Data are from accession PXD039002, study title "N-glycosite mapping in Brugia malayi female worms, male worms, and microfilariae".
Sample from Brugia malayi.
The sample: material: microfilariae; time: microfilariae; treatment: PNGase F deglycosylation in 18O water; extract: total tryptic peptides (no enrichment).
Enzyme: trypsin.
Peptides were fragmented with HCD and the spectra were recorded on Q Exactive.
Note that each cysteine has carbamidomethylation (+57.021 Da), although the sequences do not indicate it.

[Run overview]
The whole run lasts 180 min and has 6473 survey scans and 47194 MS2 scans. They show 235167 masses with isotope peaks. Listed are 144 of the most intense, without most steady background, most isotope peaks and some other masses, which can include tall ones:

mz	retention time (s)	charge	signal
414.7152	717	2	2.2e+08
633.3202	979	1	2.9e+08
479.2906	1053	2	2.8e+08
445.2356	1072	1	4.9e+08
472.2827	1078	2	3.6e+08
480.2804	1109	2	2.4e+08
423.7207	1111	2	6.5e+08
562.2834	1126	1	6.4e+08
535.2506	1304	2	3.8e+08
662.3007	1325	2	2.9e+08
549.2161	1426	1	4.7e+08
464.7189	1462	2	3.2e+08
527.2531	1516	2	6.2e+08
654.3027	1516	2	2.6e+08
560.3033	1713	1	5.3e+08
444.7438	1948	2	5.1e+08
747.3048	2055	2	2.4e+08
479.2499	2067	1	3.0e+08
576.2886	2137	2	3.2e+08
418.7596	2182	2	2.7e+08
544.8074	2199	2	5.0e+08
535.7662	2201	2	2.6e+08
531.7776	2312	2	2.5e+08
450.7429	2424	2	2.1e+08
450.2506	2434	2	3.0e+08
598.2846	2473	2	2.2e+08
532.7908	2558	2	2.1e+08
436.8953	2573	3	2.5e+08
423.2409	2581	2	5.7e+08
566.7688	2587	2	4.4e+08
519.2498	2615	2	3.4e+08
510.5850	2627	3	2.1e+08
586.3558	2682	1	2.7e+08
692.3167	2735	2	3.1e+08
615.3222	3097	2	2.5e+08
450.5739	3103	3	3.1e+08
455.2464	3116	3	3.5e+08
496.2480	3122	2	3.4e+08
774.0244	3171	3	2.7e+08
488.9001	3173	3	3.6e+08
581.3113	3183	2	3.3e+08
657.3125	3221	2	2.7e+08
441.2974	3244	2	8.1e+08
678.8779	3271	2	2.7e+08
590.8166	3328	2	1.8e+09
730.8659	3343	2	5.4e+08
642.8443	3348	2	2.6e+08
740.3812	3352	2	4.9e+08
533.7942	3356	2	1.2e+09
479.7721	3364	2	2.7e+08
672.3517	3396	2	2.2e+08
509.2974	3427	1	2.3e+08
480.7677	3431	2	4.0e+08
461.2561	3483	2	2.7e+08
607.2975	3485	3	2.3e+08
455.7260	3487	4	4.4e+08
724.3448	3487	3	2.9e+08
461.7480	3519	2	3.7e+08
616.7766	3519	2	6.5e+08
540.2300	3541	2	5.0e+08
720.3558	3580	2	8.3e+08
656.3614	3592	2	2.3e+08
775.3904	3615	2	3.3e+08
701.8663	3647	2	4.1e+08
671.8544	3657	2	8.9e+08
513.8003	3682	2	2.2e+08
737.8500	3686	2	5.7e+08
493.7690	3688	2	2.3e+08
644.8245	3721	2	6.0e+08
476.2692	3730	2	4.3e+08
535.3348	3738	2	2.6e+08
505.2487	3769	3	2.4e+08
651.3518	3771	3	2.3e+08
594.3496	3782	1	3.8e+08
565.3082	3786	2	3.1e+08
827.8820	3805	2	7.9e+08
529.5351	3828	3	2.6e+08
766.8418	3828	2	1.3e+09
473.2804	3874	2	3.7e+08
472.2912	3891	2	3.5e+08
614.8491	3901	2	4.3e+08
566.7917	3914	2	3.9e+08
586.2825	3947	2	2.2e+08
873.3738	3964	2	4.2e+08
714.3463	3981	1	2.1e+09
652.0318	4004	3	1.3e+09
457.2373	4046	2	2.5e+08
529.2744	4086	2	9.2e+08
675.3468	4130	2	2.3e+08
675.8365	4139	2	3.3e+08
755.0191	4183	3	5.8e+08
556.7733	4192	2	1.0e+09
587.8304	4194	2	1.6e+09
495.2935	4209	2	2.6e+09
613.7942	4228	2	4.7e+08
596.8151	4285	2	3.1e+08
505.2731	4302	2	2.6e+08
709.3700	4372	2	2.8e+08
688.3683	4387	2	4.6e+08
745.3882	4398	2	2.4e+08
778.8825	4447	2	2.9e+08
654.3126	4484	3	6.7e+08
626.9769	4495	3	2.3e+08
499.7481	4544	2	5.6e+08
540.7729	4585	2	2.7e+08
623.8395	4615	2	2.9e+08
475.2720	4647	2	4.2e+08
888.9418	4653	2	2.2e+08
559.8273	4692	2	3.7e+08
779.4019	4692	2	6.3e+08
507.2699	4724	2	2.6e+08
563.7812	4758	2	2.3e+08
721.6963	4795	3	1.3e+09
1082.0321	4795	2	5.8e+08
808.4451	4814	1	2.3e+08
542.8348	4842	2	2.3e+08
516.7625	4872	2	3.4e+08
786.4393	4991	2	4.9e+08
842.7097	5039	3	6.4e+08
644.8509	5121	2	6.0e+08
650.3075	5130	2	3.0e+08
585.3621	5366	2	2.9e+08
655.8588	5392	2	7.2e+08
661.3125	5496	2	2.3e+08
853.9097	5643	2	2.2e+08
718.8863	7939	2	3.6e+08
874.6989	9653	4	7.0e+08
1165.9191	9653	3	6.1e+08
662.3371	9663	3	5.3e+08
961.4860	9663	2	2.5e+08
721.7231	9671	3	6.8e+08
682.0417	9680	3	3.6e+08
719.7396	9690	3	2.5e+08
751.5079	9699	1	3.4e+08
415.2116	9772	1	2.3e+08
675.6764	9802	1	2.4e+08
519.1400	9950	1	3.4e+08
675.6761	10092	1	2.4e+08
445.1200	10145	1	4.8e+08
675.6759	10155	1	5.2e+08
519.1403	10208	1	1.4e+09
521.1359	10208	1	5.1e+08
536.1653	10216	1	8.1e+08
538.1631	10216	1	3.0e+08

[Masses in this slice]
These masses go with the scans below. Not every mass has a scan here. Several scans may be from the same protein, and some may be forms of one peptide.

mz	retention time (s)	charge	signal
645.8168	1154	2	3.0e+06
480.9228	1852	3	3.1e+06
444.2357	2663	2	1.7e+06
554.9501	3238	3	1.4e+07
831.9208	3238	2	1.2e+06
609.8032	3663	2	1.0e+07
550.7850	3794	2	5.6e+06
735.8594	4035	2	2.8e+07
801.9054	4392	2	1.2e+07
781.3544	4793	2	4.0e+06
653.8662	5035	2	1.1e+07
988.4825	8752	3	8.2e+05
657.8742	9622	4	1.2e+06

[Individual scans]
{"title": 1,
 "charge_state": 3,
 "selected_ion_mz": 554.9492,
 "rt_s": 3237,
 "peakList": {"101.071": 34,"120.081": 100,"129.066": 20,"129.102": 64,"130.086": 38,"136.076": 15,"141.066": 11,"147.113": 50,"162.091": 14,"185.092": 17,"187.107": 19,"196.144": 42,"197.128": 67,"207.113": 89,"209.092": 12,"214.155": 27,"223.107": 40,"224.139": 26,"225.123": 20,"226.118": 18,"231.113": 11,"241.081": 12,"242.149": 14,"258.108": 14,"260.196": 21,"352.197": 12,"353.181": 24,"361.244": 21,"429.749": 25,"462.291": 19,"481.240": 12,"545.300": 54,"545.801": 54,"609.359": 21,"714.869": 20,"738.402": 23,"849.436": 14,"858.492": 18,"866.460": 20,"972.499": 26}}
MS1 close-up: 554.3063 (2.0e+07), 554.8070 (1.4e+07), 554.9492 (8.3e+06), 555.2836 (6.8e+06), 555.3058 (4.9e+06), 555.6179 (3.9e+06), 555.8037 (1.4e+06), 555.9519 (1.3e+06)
ID: SFDVNKPGSEVENLK (confidence 90%)
Protein: protein-synthesizing GTPase (Bma-eif-2gamma, A0A1P6BLB3)
Matched peaks: 120.081: imm(F) | 207.113: a(2) | 129.102: y(1)-H2O | 147.113: y(1) | 130.086: y(1)-NH3 | 972.499: y(9) | 260.196: y(2) | 714.869: y(13) 2+
Apparently also in the isolation window: QLQEFTTLK (2+, m/z 554.31): 242.149: b(2) | 361.244: y(3) | 462.291: y(4) | 609.359: y(5) | 738.402: y(6) | 866.460: y(7)

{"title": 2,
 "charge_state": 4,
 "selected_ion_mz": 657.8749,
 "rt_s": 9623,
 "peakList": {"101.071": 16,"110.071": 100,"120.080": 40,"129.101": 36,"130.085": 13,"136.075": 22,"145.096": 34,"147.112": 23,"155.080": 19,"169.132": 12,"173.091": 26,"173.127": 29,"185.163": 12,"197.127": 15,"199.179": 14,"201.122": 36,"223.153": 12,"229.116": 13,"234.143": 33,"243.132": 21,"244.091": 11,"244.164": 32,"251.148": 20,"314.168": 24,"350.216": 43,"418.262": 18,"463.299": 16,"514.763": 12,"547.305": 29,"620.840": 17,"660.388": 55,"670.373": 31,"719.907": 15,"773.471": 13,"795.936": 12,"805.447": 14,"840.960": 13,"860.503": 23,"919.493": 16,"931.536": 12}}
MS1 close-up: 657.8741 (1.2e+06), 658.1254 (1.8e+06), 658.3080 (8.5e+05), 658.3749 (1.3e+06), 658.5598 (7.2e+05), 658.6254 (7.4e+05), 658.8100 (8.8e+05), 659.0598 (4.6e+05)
ID: IVHLLNDQHLGVVTSAASLIEALSK (confidence 99%)
Protein: AP-2 complex subunit alpha (bma-apa-2, A0A0H5S0G8)
Matched peaks: 110.071: imm(H) | 660.388: y(6) | 350.216: b(3) | 201.122: y(4)-NH3 2+ | 129.101: y(1)-H2O | 234.143: y(2) | 670.373: b(12) 2+ | 547.305: y(5) | 314.168: internal IEA | 860.503: y(8) | 147.112: y(1) | 243.132: internal IE | 251.148: internal HL | 418.262: y(4) | 620.840: b(11) 2+ | 919.493: b(18)-H2O 2+ | 101.071: imm(Q) | 463.299: b(4) | 719.907: b(13) 2+ | 805.447: b(7) | 130.085: y(1)-NH3 | 773.471: y(7) | 185.163: a(2) | 223.153: internal HL-CO | 931.536: y(9) | 244.091: internal DQ

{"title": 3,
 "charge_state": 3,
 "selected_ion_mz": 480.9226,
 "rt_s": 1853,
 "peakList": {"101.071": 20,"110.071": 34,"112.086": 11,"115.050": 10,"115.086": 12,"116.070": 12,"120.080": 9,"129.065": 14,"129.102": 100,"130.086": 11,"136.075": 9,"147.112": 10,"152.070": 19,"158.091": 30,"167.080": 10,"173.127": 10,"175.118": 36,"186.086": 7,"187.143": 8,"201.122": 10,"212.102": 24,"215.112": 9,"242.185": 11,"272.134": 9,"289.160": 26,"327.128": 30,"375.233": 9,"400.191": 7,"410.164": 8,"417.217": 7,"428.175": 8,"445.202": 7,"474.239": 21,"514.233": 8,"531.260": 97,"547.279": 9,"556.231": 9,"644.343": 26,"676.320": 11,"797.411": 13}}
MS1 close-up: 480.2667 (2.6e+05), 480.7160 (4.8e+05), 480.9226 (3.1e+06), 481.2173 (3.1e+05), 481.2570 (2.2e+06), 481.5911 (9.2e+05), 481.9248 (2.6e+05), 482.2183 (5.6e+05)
ID: LKPNDTQLGGQGGR (confidence 98%)
Protein: BMA-ICD-2, isoform b (bma-icd-2, A0A0J9XPL1)
Matched peaks: 531.260: y(6) | 175.118: y(1) | 327.128: internal PND | 158.091: y(1)-NH3 | 289.160: y(3) | 644.343: y(7) | 212.102: internal PN | 474.239: y(5) | 101.071: imm(Q) | 797.411: b(7) | 112.086: imm(R-NH3) | 242.185: b(2) | 115.050: internal GG | 272.134: y(3)-NH3 | 556.231: internal PNDTQ | 215.112: y(2)-NH3 | 428.175: internal PNDT | 514.233: y(6)-NH3 | 400.191: y(4)-NH3 | 417.217: y(4) | 186.086: internal GQ

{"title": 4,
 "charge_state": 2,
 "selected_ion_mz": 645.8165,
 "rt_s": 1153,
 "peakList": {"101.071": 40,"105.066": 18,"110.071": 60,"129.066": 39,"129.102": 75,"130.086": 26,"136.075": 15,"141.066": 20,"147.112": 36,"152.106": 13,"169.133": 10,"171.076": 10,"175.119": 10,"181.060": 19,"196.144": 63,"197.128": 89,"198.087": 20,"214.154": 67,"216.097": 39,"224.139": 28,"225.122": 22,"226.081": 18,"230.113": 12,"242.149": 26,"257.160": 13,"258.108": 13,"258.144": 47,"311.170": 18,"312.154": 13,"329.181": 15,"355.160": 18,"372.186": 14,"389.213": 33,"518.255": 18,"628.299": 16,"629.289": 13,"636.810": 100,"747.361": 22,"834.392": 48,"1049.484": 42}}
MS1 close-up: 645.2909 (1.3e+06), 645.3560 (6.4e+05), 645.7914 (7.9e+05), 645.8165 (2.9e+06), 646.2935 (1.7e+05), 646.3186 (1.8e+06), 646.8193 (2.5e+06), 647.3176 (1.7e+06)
ID: QLSQSTQENQK (confidence 99%)
Protein: AP-2 complex subunit alpha (bma-apa-2, A0A0H5S0G8)
Matched peaks: 636.810: precursor-H2O 2+ | 129.102: y(1)-H2O | 214.154: a(2) | 834.392: y(7) | 258.144: y(2)-NH3 | 1049.484: y(9) | 101.071: a(1) | 216.097: internal SQ | 147.112: y(1) | 389.213: y(3) | 224.139: b(2)-H2O | 242.149: b(2) | 130.086: y(1)-NH3 | 225.122: b(2)-NH3 | 747.361: y(6) | 198.087: internal SQ-H2O | 311.170: b(3)-H2O | 518.255: y(4) | 329.181: b(3) | 372.186: y(3)-NH3 | 257.160: y(2)-H2O | 312.154: b(3)-NH3 | 629.289: y(5)-NH3 | 258.108: internal QE | 230.113: internal TQ

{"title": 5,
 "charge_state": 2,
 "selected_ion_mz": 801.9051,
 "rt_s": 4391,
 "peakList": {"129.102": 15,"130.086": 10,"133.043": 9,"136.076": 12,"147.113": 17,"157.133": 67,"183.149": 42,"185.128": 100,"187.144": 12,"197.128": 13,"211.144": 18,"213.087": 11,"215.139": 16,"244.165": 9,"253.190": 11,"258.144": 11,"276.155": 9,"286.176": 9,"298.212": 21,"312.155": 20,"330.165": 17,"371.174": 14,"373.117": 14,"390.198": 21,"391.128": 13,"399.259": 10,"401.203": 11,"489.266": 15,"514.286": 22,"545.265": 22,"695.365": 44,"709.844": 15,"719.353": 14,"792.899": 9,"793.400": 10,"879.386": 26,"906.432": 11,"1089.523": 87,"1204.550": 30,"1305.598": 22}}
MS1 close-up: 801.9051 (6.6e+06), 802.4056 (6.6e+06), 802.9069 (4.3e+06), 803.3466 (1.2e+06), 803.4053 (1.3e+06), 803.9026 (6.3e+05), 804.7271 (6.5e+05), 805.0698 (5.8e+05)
ID: IALTDPICTEVNEK (confidence 99%)
Protein: protein-synthesizing GTPase (Bma-eif-2gamma, A0A1P6BLB3)
Matched peaks: 185.128: b(2) | 1089.523: y(9) | 157.133: a(2) | 183.149: internal PI-CO | 1204.550: y(10) | 879.386: y(7) | 545.265: y(9) 2+ | 514.286: b(5) | 1305.598: y(11) | 390.198: y(3) | 298.212: b(3) | 312.155: internal LTD-H2O | 211.144: internal PI | 147.113: y(1) | 330.165: internal LTD | 215.139: internal LT | 489.266: y(4) | 129.102: y(1)-H2O | 709.844: y(12) 2+ | 371.174: internal PIC | 373.117: internal CTE-H2O | 719.353: y(6) | 197.128: internal LT-H2O | 391.128: internal CTE | 187.144: internal LT-CO | 258.144: y(2)-H2O | 213.087: internal DP | 401.203: internal ALTD | 130.086: y(1)-NH3 | 399.259: b(4) | 793.400: precursor-H2O 2+ iso1 | 286.176: internal ALT | 276.155: y(2) | 133.043: imm(C(cam)) | 792.899: precursor-H2O 2+

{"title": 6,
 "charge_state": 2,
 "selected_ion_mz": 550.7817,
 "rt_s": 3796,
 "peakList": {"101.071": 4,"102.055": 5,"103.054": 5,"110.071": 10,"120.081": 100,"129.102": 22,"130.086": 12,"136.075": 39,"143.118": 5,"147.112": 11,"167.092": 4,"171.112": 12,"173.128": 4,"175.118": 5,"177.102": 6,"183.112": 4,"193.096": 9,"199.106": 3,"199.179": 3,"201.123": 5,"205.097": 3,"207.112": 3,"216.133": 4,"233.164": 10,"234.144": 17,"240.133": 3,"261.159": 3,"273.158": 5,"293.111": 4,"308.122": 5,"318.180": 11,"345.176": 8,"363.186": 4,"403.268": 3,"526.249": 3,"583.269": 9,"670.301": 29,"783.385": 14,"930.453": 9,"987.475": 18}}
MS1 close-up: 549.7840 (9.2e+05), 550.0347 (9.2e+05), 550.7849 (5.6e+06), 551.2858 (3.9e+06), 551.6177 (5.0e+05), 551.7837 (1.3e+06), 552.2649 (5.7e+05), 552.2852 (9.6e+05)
ID: IGFLSGYESK (confidence 90%)
Protein: BMA-COQ-8 (Bma-coq-8, A0A5S6PI35)
Matched peaks: 120.081: imm(F) | 136.075: imm(Y) | 670.301: y(6) | 129.102: y(1)-H2O | 987.475: y(9) | 234.144: y(2) | 783.385: y(7) | 171.112: b(2) | 130.086: y(1)-NH3 | 318.180: b(3) | 147.112: y(1) | 233.164: internal FL-CO | 583.269: y(5) | 930.453: y(8) | 345.176: y(3)-H2O | 177.102: internal GF-CO | 143.118: a(2) | 102.055: imm(E) | 308.122: internal SGY | 201.123: internal LS | 173.128: internal LS-CO | 216.133: y(2)-H2O | 363.186: y(3) | 183.112: internal LS-H2O | 293.111: internal YE | 261.159: internal FL | 205.097: internal GF | 526.249: y(4)

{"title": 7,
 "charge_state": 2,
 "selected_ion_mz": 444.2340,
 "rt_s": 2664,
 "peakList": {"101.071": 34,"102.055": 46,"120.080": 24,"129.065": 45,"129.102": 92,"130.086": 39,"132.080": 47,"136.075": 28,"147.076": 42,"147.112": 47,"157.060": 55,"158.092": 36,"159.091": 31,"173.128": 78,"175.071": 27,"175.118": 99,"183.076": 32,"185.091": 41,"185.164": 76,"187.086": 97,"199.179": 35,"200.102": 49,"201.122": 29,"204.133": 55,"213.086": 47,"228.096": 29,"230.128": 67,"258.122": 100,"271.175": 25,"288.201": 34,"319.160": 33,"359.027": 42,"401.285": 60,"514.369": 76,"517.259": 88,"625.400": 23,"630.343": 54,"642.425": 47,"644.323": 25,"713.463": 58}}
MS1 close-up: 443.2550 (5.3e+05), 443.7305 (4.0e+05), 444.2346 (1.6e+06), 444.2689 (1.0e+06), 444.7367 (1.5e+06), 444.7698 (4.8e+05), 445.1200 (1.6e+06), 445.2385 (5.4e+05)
ID: AWLPSGEK (confidence 90%)
Protein: BMA-COQ-8 (Bma-coq-8, A0A5S6PI35)
Matched peaks: 258.122: b(2) | 129.102: y(1)-H2O | 517.259: y(5) | 230.128: a(2) | 630.343: y(6) | 147.112: y(1) | 102.055: imm(E) | 130.086: y(1)-NH3 | 159.091: imm(W)
Apparently also in the isolation window: SSAQILLR (2+, m/z 444.27): 175.071: b(2) | 175.118: y(1) | 288.201: y(2) | 401.285: y(3) | 514.369: y(4) | 642.425: y(5) | 713.463: y(6)

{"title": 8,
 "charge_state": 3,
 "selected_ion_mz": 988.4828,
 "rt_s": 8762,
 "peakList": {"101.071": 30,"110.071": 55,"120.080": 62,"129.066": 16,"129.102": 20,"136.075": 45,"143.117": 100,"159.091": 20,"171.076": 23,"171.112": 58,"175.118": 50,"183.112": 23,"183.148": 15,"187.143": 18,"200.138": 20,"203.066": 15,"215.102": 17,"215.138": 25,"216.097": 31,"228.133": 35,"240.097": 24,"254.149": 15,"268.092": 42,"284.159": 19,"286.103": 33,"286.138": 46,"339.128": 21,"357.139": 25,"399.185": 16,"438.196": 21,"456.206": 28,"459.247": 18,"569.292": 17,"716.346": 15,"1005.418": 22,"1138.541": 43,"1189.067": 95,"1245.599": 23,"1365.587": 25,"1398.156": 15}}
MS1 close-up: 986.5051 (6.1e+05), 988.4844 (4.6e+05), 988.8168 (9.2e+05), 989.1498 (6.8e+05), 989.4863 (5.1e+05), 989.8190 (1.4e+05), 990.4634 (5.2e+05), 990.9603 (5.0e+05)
ID: AVDSTITGGSQVQQLINFVCEQEFHR (confidence 90%)
Protein: AP-2 complex subunit alpha (bma-apa-2, A0A0H5S0G8)
Matched peaks: 143.117: a(2) | 1189.067: y(20) 2+ | 120.080: imm(F) | 171.112: b(2) | 110.071: imm(H) | 175.118: y(1) | 286.138: b(3) | 1138.541: y(19) 2+ | 228.133: internal QV | 216.097: internal SQ | 101.071: imm(Q) | 456.206: b(5)-H2O | 1365.587: y(10) | 215.138: internal TI | 1245.599: y(21) 2+ | 1005.418: y(7) | 200.138: internal QV-CO | 187.143: internal TI-CO | 459.247: y(3) | 569.292: b(6)-H2O | 215.102: internal VD | 203.066: internal DS | 716.346: y(5)

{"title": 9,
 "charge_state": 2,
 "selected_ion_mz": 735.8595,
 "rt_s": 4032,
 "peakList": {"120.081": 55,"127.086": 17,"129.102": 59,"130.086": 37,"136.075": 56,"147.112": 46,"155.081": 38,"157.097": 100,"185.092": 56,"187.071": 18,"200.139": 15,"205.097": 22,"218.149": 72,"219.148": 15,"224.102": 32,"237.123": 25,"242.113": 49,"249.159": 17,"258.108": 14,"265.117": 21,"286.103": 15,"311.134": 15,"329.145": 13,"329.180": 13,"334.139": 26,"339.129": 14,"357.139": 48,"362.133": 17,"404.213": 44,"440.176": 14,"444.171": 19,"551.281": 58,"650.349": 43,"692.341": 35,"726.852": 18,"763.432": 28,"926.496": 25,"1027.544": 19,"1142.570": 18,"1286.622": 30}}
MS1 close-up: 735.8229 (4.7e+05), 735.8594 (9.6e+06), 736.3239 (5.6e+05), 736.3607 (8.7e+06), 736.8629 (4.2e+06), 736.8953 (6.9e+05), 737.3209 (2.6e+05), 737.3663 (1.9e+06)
ID: SPGSDTYIVFGEAK (confidence 99%)
Protein: BMA-ICD-2, isoform b (bma-icd-2, A0A0J9XPL1)
Matched peaks: 157.097: a(2) | 218.149: y(2) | 129.102: y(1)-H2O | 551.281: y(5) | 136.075: imm(Y) | 185.092: b(2) | 120.081: imm(F) | 242.113: b(3) | 357.139: internal PGSD | 147.112: y(1) | 404.213: y(4) | 650.349: y(6) | 155.081: internal PG | 130.086: y(1)-NH3 | 692.341: y(13) 2+ | 224.102: b(3)-H2O | 1286.622: y(12) | 763.432: y(7) | 334.139: internal FGE | 926.496: y(8) | 237.123: internal TY-CO | 205.097: internal FG | 265.117: internal TY | 1027.544: y(9) | 444.171: b(5) | 726.852: precursor-H2O 2+ | 1142.570: y(10) | 187.071: internal GE | 127.086: internal PG-CO | 311.134: b(4)-H2O | 200.139: y(2)-H2O | 258.108: internal GEA | 329.180: y(3)-H2O | 329.145: b(4)

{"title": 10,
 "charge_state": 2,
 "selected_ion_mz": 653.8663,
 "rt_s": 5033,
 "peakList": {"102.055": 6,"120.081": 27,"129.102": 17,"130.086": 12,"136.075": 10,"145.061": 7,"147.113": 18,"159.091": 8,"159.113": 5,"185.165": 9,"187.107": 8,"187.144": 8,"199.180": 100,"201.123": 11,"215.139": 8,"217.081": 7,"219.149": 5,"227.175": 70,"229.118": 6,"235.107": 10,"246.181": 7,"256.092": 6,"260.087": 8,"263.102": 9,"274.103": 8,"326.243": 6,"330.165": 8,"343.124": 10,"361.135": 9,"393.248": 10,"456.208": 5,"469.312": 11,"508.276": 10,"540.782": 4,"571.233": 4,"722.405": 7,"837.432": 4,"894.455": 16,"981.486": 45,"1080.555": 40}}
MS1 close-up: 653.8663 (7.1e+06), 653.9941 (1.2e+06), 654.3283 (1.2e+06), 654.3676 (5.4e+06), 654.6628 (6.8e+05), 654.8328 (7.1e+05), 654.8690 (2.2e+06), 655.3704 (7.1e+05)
ID: LLVSGDTIDFVK (confidence 99%)
Protein: AP-2 complex subunit alpha (bma-apa-2, A0A0H5S0G8)
Matched peaks: 199.180: a(2) | 227.175: b(2) | 981.486: y(9) | 1080.555: y(10) | 120.081: imm(F) | 147.113: y(1) | 129.102: y(1)-H2O | 894.455: y(8) | 130.086: y(1)-NH3 | 201.123: internal ID-CO | 393.248: y(3) | 508.276: y(4) | 235.107: internal DF-CO | 263.102: internal DF | 361.135: internal SGDT | 274.103: internal GDT | 187.107: internal VS | 260.087: internal SGD | 187.144: internal TI-CO | 215.139: internal TI | 330.165: internal DTI | 145.061: internal SG | 217.081: internal DT | 246.181: y(2) | 722.405: y(6) | 229.118: internal ID | 256.092: internal GDT-H2O | 326.243: b(3) | 159.113: internal VS-CO | 837.432: y(7) | 540.782: y(10) 2+

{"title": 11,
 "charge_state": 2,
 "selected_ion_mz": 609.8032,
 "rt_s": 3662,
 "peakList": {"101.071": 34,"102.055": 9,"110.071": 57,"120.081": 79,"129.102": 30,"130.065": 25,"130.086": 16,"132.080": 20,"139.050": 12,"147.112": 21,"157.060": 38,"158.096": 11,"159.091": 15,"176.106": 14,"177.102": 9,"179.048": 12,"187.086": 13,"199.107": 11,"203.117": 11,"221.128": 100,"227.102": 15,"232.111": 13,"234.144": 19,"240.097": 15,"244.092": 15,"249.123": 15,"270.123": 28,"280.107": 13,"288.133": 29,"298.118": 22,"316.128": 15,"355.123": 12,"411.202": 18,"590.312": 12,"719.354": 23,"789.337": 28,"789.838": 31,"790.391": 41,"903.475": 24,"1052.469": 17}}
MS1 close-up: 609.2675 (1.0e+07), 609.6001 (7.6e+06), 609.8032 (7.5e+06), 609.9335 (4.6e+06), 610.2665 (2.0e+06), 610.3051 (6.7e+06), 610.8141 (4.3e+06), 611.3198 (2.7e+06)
ID: EWLAEQDLSK (confidence 99%)
Protein: protein-synthesizing GTPase (Bma-eif-2gamma, A0A1P6BLB3)
Matched peaks: 790.391: y(7) | 101.071: imm(Q) | 129.102: y(1)-H2O | 288.133: a(2) | 903.475: y(8) | 719.354: y(6) | 298.118: b(2)-H2O | 147.112: y(1) | 234.144: y(2) | 411.202: b(3)-H2O | 130.086: y(1)-NH3 | 316.128: b(2) | 159.091: imm(W) | 590.312: y(5) | 102.055: a(1)

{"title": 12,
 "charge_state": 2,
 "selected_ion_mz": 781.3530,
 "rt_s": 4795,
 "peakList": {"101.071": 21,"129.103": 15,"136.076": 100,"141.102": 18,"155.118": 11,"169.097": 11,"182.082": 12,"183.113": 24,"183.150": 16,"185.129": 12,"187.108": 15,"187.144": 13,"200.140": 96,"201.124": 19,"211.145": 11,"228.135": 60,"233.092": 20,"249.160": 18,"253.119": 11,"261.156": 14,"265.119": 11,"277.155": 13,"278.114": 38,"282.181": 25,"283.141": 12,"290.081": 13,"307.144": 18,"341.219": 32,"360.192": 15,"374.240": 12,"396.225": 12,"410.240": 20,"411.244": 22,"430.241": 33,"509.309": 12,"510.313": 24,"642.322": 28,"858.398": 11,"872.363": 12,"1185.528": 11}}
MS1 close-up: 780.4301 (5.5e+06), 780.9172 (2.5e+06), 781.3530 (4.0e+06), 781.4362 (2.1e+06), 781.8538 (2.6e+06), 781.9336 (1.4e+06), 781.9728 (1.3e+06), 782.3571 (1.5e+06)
ID: YNVDVVCEYICK (confidence 90%)
Protein: protein-synthesizing GTPase (Bma-eif-2gamma, A0A1P6BLB3)
Matched peaks: 136.076: imm(Y) | 278.114: b(2) | 307.144: y(2) | 129.103: y(1)-H2O | 872.363: y(6) | 1185.528: y(9)

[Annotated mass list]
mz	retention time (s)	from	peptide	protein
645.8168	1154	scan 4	QLSQSTQENQK	bma-apa-2
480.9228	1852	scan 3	LKPNDTQLGGQGGR	bma-icd-2
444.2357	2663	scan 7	AWLPSGEK	Bma-coq-8
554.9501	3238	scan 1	SFDVNKPGSEVENLK	Bma-eif-2gamma
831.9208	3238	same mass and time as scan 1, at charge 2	SFDVNKPGSEVENLK	Bma-eif-2gamma
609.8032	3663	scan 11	EWLAEQDLSK	Bma-eif-2gamma
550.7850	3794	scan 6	IGFLSGYESK	Bma-coq-8
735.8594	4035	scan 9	SPGSDTYIVFGEAK	bma-icd-2
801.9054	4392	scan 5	IALTDPICTEVNEK	Bma-eif-2gamma
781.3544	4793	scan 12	YNVDVVCEYICK	Bma-eif-2gamma
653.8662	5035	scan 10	LLVSGDTIDFVK	bma-apa-2
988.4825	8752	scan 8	AVDSTITGGSQVQQLINFVCEQEFHR	bma-apa-2
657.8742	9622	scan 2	IVHLLNDQHLGVVTSAASLIEALSK	bma-apa-2

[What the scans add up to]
- Scans 1, 5, 11 and 12: 4 peptides of protein-synthesizing GTPase (Bma-eif-2gamma, A0A1P6BLB3). These scans cover residues 21-30, 238-249, 269-283 and 435-448 of its 481 residues.
- Scans 2, 4, 8 and 10: 4 peptides of AP-2 complex subunit alpha (bma-apa-2, A0A0H5S0G8). These scans cover residues 153-164, 191-215, 762-787 and 837-847 of its 933 residues.
- Scans 3 and 9: 2 peptides of BMA-ICD-2, isoform b (bma-icd-2, A0A0J9XPL1). These scans cover residues 120-133 and 149-162 of its 224 residues.
- Scans 6 and 7: 2 peptides of BMA-COQ-8 (Bma-coq-8, A0A5S6PI35). These scans cover residues 325-332 and 526-535 of its 637 residues.